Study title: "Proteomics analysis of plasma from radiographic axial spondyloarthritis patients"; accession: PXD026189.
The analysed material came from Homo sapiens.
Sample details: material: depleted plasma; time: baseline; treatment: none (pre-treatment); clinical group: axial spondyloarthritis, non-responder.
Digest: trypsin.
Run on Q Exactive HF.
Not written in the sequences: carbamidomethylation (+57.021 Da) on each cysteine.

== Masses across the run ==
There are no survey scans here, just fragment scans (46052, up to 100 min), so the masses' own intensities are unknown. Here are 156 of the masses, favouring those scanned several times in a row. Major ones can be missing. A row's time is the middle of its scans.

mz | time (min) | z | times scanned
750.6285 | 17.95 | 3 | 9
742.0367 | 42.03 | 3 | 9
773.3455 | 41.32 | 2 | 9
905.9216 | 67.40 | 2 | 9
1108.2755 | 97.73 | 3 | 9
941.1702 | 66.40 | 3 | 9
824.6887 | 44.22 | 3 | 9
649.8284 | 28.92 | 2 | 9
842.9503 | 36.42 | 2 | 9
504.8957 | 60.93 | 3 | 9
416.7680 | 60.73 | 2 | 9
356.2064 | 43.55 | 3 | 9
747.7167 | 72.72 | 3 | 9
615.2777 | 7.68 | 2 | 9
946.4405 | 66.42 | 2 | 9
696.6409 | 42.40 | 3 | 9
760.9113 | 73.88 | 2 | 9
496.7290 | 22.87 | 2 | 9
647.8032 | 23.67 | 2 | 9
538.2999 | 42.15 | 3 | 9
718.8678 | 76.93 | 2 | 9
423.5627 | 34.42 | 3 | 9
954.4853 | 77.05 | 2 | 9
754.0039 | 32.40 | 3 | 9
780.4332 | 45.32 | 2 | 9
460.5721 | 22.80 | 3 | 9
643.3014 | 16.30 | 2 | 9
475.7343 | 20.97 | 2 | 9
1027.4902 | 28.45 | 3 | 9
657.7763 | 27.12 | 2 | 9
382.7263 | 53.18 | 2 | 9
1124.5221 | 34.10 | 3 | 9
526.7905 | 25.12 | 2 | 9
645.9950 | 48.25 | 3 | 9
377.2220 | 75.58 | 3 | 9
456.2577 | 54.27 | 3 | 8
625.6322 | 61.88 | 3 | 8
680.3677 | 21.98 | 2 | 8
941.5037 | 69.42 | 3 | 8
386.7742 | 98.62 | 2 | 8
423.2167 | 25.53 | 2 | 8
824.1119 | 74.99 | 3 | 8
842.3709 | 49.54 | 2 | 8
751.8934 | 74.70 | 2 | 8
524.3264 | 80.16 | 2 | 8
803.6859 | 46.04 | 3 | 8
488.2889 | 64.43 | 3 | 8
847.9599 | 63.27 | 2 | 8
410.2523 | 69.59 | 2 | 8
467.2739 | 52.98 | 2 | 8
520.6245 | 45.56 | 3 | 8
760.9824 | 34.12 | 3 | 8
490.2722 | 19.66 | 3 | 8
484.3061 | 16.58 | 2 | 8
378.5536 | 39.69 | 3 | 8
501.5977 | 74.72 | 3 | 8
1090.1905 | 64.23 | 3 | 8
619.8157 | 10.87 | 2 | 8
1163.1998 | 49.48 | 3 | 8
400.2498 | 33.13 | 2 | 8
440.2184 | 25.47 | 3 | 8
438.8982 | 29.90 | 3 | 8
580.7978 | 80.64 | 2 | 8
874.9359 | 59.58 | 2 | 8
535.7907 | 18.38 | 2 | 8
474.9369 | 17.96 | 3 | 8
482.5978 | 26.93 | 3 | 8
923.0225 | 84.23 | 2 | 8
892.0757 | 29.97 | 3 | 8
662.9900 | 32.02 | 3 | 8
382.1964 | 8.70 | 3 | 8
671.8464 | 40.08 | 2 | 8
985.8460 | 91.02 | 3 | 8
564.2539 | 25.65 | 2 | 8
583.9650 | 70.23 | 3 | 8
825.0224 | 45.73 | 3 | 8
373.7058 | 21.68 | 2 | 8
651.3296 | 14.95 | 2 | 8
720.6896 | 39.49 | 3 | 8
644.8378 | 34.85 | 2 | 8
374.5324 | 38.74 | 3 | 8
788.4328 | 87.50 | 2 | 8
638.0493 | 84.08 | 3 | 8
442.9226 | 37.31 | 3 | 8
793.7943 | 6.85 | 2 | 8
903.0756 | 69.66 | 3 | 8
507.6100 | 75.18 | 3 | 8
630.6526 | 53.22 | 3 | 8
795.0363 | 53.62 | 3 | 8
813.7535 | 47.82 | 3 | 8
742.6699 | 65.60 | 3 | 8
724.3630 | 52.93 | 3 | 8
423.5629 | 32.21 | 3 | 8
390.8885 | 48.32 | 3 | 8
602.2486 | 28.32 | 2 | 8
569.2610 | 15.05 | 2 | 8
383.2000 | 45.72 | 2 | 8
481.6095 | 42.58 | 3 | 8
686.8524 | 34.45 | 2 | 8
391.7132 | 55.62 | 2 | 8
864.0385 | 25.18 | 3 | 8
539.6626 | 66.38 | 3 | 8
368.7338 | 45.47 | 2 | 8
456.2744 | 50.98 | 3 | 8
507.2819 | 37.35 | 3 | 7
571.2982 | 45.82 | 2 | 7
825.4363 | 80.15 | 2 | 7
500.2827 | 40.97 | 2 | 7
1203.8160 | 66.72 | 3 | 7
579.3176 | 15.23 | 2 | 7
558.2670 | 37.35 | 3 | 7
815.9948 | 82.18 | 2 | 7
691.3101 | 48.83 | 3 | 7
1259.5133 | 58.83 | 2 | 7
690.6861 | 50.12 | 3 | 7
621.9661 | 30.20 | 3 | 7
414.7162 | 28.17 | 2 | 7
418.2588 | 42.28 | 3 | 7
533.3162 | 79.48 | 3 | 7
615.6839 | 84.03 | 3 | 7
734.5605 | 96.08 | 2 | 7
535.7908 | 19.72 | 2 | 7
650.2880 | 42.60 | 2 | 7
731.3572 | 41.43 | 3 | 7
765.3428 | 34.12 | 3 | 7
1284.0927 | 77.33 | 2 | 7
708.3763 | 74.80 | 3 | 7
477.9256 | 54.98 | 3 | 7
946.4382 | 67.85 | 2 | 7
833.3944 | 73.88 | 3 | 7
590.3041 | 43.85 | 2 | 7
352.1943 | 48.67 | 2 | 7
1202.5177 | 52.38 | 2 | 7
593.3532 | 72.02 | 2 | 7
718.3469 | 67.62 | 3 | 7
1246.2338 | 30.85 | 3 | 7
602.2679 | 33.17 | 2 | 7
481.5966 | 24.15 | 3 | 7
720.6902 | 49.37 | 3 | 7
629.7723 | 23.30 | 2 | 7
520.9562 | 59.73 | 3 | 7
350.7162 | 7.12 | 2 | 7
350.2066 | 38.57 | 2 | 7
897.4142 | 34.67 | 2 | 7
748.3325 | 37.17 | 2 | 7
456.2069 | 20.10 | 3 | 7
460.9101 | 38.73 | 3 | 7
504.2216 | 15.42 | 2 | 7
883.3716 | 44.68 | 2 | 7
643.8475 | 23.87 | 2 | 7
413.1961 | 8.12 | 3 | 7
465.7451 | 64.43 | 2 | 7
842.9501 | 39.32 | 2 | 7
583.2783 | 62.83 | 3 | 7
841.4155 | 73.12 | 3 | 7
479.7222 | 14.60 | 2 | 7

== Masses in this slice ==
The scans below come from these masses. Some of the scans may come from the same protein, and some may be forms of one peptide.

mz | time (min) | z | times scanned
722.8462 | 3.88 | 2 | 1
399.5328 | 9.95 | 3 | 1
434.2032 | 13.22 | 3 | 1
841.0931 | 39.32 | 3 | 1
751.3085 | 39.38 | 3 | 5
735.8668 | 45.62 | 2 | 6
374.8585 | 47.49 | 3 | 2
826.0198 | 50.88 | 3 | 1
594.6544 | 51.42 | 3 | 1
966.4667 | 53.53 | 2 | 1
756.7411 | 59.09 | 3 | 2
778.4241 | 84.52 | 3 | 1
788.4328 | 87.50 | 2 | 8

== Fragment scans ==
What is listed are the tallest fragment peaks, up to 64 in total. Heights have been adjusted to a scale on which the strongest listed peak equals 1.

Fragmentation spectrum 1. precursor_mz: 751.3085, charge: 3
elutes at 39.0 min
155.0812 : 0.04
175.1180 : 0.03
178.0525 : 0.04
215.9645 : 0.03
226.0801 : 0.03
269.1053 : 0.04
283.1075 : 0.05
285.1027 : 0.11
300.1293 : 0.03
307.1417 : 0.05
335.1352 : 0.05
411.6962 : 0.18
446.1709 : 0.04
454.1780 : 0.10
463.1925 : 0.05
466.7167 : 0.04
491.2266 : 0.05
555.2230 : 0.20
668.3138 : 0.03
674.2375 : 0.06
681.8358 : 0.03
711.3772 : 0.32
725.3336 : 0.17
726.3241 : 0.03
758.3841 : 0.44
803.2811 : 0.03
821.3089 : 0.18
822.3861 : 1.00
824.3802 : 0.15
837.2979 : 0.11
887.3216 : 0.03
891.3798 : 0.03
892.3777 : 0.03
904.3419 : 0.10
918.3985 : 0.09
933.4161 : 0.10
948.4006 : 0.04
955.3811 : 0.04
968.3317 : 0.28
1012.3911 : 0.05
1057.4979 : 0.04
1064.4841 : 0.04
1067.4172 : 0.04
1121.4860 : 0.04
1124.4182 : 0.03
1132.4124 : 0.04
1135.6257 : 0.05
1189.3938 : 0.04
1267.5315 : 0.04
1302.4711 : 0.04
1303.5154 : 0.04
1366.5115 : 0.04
Ion assignments: y2+ = 307.1417; y3+ = 454.1780; y4+ = 555.2230; y5+ = 668.3138; y6+ = 725.3336; y7+ = 822.3861; y7++ = 411.6962; y9+ = 1064.4841; y10+ = 1121.4860; b2+ = 269.1053; b7+ = 837.2979; b8+ = 968.3317; b11+ = 1302.4711; y4-CH4SO+ = 491.2266; y7-CH4SO+ = 758.3841; y8-NH3+ = 933.4161; y8-H2O++ = 466.7167; y11-NH3+ = 1267.5315; int PG = 155.0812; int GNQ = 300.1293; int YGN = 335.1352; int YGNQ = 463.1925
Ranked matches: {"MHSM[Dioxidation]NGFMYGNQPGLTM[Oxidation]CK": "likely", "M[Dioxidation]HSMNGFMYGNQPGLTM[Oxidation]CK": "unlikely"}
Source protein: Ceruloplasmin (CP, P00450)

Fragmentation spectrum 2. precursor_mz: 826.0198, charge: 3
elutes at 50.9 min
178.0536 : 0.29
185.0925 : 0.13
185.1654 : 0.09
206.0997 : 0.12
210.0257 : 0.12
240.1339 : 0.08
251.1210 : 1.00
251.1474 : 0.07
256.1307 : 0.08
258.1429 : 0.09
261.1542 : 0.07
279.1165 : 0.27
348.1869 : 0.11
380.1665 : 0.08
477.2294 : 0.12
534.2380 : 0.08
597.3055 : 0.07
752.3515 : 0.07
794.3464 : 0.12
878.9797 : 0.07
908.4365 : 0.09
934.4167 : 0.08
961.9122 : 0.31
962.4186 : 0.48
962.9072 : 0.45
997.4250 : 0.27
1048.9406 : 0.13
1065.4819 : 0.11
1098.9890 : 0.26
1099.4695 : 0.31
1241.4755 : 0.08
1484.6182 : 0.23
Ion assignments: y2+ = 261.1542; y3+ = 348.1869; y4+ = 477.2294; y8+ = 997.4250; y10+ = 1241.4755; y12+ = 1484.6182; y16++ = 962.9072; y18++ = 1048.9406; y19++ = 1099.4695; b2+ = 279.1165; b3+ = 380.1665; b5-H2O+ = 534.2380; a2+ = 251.1210; int KE-H2O = 240.1339; int KE = 258.1429
Ranked matches: {"MFTTAPDQ[Deamidated]VDKEDEDFQ[Deamidated]ESNK": "likely", "MFTTAPDQVDKEDEDFQ[Deamidated]ESNK isolated at M+1": "unlikely"}
Source protein: Ceruloplasmin (CP, P00450)

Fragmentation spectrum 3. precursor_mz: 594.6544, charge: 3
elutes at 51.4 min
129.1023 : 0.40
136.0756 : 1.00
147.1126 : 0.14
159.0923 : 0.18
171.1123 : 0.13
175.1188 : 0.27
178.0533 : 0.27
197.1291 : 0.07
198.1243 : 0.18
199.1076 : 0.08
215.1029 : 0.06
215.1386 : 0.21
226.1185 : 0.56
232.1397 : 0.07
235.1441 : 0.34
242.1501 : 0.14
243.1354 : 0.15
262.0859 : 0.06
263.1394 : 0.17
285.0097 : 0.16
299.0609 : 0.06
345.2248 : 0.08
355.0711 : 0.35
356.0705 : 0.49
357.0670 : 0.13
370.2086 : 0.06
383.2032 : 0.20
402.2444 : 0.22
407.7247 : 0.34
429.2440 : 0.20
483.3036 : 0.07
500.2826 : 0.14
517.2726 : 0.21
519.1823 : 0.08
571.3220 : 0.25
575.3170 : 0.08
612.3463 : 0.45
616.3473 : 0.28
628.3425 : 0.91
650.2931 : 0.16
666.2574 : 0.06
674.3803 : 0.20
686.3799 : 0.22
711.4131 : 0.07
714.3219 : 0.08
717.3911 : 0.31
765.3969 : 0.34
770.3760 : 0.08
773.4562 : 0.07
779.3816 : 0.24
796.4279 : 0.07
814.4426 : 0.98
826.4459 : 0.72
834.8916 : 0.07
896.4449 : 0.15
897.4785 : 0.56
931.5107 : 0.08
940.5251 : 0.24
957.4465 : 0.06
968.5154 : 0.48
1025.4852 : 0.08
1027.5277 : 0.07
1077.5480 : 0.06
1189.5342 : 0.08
Ion assignments: y1+ = 175.1188; y3+ = 402.2444; y4+ = 517.2726; y5+ = 616.3473; y6+ = 717.3911; y7+ = 814.4426; y7++ = 407.7247; b4+ = 483.3036; b5+ = 612.3463; b6+ = 711.4131; b7+ = 826.4459; b8+ = 897.4785; b9+ = 968.5154; y7-H2O+ = 796.4279; a9+ = 940.5251
Ranked matches: {"RLNVEVDAAPTVDLNR": "confident"}

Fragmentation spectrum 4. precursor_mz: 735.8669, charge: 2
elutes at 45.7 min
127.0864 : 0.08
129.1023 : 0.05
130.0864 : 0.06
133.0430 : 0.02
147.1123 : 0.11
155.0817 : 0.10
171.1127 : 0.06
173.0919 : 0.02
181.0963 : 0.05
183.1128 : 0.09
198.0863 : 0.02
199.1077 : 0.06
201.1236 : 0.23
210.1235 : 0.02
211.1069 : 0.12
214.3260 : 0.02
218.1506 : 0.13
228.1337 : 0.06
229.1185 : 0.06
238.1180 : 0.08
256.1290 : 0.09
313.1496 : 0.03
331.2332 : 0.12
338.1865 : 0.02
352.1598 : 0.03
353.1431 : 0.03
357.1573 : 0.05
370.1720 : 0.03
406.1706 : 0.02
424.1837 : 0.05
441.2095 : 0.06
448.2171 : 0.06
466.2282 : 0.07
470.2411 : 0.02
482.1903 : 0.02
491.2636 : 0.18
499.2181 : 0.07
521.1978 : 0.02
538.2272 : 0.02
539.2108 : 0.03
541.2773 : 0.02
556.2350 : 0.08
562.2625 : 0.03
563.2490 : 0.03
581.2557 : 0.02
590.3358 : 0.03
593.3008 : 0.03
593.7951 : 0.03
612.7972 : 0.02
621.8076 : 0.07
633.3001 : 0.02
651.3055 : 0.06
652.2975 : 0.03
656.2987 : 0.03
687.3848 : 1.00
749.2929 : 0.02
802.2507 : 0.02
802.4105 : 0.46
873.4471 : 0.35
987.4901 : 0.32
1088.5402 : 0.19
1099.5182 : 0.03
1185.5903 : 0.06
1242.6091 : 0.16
Ion assignments: y1+ = 147.1123; y2+ = 218.1506; y3+ = 331.2332; y4+ = 491.2636; y5+ = 590.3358; y6+ = 687.3848; y7+ = 802.4105; y8+ = 873.4471; y9+ = 987.4901; y10+ = 1088.5402; y11+ = 1185.5903; y11++ = 593.3008; y12+ = 1242.6091; y12++ = 621.8076; b2+ = 229.1185; y1-H2O+ = 129.1023; y1-NH3+ = 130.0864; b2-H2O+ = 211.1069; b5-H2O+ = 466.2282; b6-NH3+ = 581.2557; b7-H2O+ = 651.3055; b7-NH3+ = 652.2975; a2+ = 201.1236; int GP-CO = 127.0864; int GP = 155.0817; int PT-CO = 171.1127; int PT-H2O = 181.0963; int PT = 199.1077; int GPT-H2O = 238.1180; int GPT = 256.1290; int PTN = 313.1496; int PVC = 357.1573; int GPTN = 370.1720; int PVCL = 470.2411; int PVCLA = 541.2773; imm. C(cam) = 133.0430
Ranked matches: {"EVGPTNADPVCLAK": "confident"}
Source protein: Ceruloplasmin (CP, P00450)

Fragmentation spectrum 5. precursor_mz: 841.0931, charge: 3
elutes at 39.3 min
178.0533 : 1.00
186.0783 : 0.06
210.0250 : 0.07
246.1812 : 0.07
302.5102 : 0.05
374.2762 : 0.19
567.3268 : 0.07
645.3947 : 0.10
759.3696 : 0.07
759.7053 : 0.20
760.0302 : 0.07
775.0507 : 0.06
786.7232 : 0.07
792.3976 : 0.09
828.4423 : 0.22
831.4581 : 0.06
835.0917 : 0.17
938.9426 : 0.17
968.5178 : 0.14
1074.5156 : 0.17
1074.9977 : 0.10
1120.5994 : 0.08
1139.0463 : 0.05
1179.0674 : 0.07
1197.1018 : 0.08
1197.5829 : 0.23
Ion assignments: y2+ = 246.1812; y3+ = 374.2762; y6+ = 645.3947; y8+ = 831.4581; y9+ = 968.5178; y22++ = 1197.1018; b17++ = 938.9426; b20++ = 1074.5156; prec-H2O+++ = 835.0917
Ranked matches: {"KAEEEHLGILGPQLHADVGDKVK + a calcium ion in place of two protons (+37.947 Da) (site open)": "possible"}
Source protein: Ceruloplasmin (CP, P00450), if the peptide is right

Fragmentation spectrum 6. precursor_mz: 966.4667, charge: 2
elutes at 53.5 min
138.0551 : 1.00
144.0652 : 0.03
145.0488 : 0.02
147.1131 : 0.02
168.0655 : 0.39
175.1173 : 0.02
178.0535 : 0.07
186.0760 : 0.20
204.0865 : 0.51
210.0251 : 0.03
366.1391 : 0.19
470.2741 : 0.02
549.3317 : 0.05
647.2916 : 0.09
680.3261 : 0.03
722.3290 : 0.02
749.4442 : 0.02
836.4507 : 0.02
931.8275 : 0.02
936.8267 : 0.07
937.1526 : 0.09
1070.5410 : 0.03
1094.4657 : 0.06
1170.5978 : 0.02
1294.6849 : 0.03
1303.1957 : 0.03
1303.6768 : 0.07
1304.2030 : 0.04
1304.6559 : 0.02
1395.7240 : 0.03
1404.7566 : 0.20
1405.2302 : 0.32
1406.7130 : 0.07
Ion assignments: -
Ranked matches: unknown

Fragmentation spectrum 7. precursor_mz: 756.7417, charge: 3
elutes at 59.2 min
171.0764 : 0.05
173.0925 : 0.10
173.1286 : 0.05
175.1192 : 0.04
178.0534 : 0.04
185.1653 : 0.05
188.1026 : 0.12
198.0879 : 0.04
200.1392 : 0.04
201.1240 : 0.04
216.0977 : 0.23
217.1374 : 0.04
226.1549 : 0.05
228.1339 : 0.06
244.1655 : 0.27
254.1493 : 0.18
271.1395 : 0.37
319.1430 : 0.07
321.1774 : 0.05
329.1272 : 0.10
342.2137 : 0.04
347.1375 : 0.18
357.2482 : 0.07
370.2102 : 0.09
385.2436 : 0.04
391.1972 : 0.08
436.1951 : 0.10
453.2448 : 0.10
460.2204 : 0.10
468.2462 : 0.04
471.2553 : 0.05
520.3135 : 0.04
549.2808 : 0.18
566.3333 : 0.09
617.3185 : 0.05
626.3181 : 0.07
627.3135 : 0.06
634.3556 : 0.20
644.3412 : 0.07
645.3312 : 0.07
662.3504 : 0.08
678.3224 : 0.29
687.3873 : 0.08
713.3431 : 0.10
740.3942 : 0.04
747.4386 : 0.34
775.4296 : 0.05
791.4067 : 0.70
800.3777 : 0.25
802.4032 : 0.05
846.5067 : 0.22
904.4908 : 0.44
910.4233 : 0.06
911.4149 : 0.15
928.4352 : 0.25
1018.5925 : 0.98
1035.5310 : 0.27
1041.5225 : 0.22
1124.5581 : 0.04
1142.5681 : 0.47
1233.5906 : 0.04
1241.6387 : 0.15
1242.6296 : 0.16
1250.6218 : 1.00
Ion assignments: y9+ = 910.4233; y12+ = 1250.6218; b2+ = 201.1240; b6++ = 342.2137; b7+ = 846.5067; b9+ = 1018.5925; b10++ = 566.3333; y12-NH3+ = 1233.5906; y12-NH3++ = 617.3185; b3-H2O+ = 254.1493; a2+ = 173.1286; a3+ = 244.1655
Ranked matches: {"SLARRVYATILNAGTNTDGFK": "possible"}
Source protein: Fatty acid synthase (FASN, P49327), if the peptide is right

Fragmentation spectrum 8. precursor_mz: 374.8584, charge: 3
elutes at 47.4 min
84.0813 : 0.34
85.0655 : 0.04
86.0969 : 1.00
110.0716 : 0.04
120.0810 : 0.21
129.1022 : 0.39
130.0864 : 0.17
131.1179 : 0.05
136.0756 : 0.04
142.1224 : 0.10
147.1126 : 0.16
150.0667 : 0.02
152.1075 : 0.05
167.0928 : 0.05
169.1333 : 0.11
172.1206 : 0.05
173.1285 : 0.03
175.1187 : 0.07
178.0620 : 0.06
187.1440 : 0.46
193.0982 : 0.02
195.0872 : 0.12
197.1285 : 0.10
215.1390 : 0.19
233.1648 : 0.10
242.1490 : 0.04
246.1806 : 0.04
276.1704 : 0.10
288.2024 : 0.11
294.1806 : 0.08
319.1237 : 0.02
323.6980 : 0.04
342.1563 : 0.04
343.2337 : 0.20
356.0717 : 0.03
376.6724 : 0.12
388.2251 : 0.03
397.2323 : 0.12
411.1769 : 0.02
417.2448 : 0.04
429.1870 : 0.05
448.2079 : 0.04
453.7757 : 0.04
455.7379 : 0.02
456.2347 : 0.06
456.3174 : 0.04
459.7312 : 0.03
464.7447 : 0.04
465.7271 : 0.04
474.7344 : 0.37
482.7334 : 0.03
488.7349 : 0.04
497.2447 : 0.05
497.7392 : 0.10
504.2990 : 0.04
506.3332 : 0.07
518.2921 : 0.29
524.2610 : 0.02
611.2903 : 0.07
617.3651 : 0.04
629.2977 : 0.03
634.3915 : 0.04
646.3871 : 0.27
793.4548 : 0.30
Ion assignments: -
Ranked matches: no reliable match

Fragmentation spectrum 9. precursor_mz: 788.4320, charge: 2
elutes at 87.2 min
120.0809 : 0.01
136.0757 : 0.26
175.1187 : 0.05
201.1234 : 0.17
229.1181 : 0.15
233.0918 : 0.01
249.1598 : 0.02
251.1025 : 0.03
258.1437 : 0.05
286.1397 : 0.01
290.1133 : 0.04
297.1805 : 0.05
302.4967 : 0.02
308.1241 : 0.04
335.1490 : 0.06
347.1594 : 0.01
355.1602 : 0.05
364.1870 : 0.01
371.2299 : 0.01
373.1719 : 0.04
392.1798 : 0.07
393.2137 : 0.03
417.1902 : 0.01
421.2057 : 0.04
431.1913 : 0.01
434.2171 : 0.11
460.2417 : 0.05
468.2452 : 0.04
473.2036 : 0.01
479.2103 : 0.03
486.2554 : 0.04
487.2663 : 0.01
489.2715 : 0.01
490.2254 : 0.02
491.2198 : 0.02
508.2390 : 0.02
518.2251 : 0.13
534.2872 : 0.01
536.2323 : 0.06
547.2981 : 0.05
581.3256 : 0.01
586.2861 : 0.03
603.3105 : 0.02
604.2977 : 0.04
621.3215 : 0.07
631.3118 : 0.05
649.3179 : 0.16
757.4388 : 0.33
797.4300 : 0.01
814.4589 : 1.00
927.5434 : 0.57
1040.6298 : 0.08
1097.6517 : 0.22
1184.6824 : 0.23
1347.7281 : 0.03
Ion assignments: y1+ = 175.1187; y2+ = 335.1490; y3+ = 434.2171; y4+ = 547.2981; y6+ = 757.4388; y7+ = 814.4589; y8+ = 927.5434; y9+ = 1040.6298; y10+ = 1097.6517; y11+ = 1184.6824; y12+ = 1347.7281; b2+ = 229.1181; b3+ = 392.1798; b4+ = 479.2103; b5+ = 536.2323; b6+ = 649.3179; y3-NH3+ = 417.1902; y7-NH3+ = 797.4300; b5-H2O+ = 518.2251; b6-H2O+ = 631.3118; a2+ = 201.1234; a3+ = 364.1870; a5+ = 508.2390; a6+ = 621.3215; int YS-H2O = 233.0918; int YS = 251.1025; int SGL = 258.1437; int YSG-H2O = 290.1133; int YSG = 308.1241; int SGLI = 371.2299; int LYSG = 421.2057; imm. Y = 136.0757
Ranked matches: {"DLYSGLIGPLIVCR": "confident"}
Source protein: Ceruloplasmin (CP, P00450)

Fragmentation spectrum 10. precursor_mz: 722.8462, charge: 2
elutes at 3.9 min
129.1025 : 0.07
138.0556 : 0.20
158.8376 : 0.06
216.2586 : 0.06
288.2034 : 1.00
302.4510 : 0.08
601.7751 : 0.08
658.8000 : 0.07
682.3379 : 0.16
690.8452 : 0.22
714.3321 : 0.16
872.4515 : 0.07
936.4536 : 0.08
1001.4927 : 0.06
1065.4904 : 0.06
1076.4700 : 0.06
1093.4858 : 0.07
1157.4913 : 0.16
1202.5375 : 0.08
Ion assignments: y2+ = 288.2034; y7+ = 936.4536; y8+ = 1065.4904; y9++ = 601.7751; y10++ = 658.8000; b9+ = 1157.4913; y7-CH4SO+ = 872.4515; y8-CH4SO+ = 1001.4927; b9-CH4SO+ = 1093.4858; prec-CH4SO++ = 690.8452; prec-NH3++ = 714.3321
Ranked matches: {"KNHEEEM[Oxidation]KDLR": "confident"}
Source protein: Keratin, type I cytoskeletal 10 (KRT10, P13645) (or a close relative), a common contaminant

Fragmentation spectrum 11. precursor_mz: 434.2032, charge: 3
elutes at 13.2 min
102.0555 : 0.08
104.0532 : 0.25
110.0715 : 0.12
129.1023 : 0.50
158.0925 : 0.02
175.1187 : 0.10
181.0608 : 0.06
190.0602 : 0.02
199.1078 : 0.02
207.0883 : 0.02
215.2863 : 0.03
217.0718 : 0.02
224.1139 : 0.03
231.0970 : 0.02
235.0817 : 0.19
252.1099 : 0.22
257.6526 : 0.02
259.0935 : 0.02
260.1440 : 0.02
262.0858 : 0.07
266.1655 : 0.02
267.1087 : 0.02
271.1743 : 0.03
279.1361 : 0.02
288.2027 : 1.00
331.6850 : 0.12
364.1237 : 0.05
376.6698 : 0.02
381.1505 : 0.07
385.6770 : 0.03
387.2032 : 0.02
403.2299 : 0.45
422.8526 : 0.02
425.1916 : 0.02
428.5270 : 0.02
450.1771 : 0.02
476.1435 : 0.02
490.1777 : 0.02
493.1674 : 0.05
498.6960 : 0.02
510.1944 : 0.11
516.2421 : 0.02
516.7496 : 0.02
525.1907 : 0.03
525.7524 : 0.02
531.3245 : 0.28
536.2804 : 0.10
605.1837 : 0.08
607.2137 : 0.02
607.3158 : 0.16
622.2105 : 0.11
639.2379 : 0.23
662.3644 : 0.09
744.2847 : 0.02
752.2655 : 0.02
Ion assignments: y1+ = 175.1187; y2+ = 288.2027; y3+ = 403.2299; y4+ = 531.3245; y4++ = 266.1655; y5+ = 662.3644; y5++ = 331.6850; b2+ = 252.1099; b3+ = 381.1505; b4+ = 510.1944; b5+ = 639.2379; y1-NH3+ = 158.0925; y2-NH3+ = 271.1743; y4-NH3++ = 257.6526; y6-H2O++ = 387.2032; y8-H2O++ = 516.2421; b2-NH3+ = 235.0817; b3-NH3+ = 364.1237; b4-NH3+ = 493.1674; b5-NH3+ = 622.2105; b6-H2O+ = 752.2655; a2+ = 224.1139; prec-NH3+++ = 428.5270; int EE-CO = 231.0970; int EE = 259.0935; int MK = 260.1440; int HE = 267.1087; int HEEE = 525.1907; imm. E = 102.0555; imm. M = 104.0532; imm. H = 110.0715
Ranked matches: {"NHEEEMKDLR": "confident"}
Source protein: Keratin, type I cytoskeletal 10 (KRT10, P13645) (or a close relative), a common contaminant

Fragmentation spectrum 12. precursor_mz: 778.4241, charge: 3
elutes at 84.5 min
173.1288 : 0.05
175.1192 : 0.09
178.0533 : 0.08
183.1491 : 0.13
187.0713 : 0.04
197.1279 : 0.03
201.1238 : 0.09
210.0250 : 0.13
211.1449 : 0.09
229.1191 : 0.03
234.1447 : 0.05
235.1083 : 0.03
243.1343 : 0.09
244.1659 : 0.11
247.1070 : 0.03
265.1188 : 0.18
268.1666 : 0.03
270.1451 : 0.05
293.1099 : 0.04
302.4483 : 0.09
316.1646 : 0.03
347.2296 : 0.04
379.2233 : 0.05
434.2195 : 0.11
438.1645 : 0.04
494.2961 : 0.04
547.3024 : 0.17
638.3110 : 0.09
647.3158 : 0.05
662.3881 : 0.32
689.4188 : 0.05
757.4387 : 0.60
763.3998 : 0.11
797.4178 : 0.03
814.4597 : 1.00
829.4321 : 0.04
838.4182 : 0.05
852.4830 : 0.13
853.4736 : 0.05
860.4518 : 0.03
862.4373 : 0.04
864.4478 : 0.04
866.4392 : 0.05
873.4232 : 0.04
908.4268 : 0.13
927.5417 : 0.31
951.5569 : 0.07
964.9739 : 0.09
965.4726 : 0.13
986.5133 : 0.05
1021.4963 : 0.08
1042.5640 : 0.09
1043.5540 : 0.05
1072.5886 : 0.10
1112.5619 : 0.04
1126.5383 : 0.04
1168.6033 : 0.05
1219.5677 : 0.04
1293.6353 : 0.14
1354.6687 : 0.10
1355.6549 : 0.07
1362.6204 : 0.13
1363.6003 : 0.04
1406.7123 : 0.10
Relative to scan 9, the neutral mass is about 757.40 Da heavier. The peaks in common include that scan's y1+, y3+, y4+, y6+, y7+ and y8+. Moved by the same mass: that scan's b2+ to 986.5133 (b9+ here), b5+ to 1293.6353 (b12+ here), b6+ to 1406.7123 (b13+ here).
Ion assignments: y1+ = 175.1192; y3+ = 434.2195; y4+ = 547.3024; y6+ = 757.4387; y6++ = 379.2233; y7+ = 814.4597; y8+ = 927.5417; y15++ = 852.4830; b8+ = 873.4232; b9+ = 986.5133; b12+ = 1293.6353; b12++ = 647.3158; b13+ = 1406.7123; b3-H2O+ = 270.1451; b11-NH3+ = 1219.5677; b12-H2O++ = 638.3110; int TV-CO = 173.1288; int PL-CO = 183.1491; int TV = 201.1238; int PL = 211.1449; int DL = 229.1191; int IGP = 268.1666
Ranked matches: {"STVDQVKDLYSGLIGPLIVCR": "confident"}
Source protein: Ceruloplasmin (CP, P00450)

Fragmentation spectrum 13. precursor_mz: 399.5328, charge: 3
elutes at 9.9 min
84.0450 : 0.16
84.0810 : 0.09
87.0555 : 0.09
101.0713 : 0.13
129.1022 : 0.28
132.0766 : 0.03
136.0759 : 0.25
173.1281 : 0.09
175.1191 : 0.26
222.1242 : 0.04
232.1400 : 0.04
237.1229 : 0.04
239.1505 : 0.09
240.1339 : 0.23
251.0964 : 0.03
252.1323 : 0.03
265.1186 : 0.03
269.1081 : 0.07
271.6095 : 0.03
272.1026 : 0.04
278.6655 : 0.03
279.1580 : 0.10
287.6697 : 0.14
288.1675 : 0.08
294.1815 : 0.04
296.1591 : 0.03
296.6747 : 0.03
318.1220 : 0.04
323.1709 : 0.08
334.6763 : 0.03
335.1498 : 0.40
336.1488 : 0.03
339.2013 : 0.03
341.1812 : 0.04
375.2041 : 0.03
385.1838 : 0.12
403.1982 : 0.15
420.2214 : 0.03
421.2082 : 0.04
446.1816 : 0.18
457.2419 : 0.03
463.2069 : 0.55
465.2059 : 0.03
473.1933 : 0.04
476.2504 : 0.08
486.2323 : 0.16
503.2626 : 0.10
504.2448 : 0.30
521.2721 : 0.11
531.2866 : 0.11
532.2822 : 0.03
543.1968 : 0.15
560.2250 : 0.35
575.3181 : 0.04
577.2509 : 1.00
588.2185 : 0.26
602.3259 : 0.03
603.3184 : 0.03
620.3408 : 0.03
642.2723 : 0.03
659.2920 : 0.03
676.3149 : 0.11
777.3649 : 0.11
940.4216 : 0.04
Ion assignments: y1+ = 175.1191; y2+ = 335.1498; y3+ = 463.2069; y4+ = 577.2509; y5+ = 676.3149; y6+ = 777.3649; y7+ = 940.4216; b3+ = 420.2214; b4+ = 521.2721; b5+ = 620.3408; y2-NH3+ = 318.1220; y3-NH3+ = 446.1816; y4-NH3+ = 560.2250; y5-NH3+ = 659.2920; b2-H2O+ = 239.1505; b2-NH3+ = 240.1339; b3-NH3+ = 403.1982; b4-H2O+ = 503.2626; b4-NH3+ = 504.2448; b4-H2O++ = 252.1323; b5-H2O+ = 602.3259; b5-NH3+ = 603.3184; a1+ = 101.0713; int YT-CO = 237.1229; int YT = 265.1186; imm. Q-NH3 = 84.0450; imm. K-NH3 = 84.0810; imm. N = 87.0555; imm. Y = 136.0759
Ranked matches: {"QKYTVNQCR": "confident"}
Source protein: Ceruloplasmin (CP, P00450)

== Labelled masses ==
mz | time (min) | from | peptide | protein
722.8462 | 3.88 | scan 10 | KNHEEEM[Oxidation]KDLR | KRT10 (or a close relative), a contaminant
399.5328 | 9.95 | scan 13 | QKYTVNQCR | CP
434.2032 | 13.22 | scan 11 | NHEEEMKDLR | KRT10 (or a close relative), a contaminant
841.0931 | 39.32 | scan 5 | KAEEEHLGILGPQLHADVGDKVK plus a calcium ion in place of two protons (+37.947 Da), site not determined (only a guess) | CP, if the peptide is right
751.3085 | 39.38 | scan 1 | MHSM[Dioxidation]NGFMYGNQPGLTM[Oxidation]CK (site uncertain) | CP
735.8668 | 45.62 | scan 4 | EVGPTNADPVCLAK | CP
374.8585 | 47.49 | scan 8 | unknown | -
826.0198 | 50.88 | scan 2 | MFTTAPDQ[Deamidated]VDKEDEDFQ[Deamidated]ESNK (uncertain) | CP
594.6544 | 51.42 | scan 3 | RLNVEVDAAPTVDLNR | -
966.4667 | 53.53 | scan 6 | unknown | -
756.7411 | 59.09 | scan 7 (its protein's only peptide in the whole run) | SLARRVYATILNAGTNTDGFK (only a guess) | FASN, if the peptide is right (rests on one peptide)
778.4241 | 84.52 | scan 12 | STVDQVKDLYSGLIGPLIVCR | CP
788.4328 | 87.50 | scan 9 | DLYSGLIGPLIVCR | CP

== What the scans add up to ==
- Scans 1, 2, 4, 9, 12 and 13: 6 peptides of Ceruloplasmin (CP, P00450). These scans cover residues 524-537, 599-638, 711-719 and 881-901 of its 1065 residues. Scan 5 may belong here too.
- Scans 10 and 11: 2 peptides of Keratin, type I cytoskeletal 10 (KRT10, P13645), a common contaminant. These scans cover residues 285-295 of its 584 residues.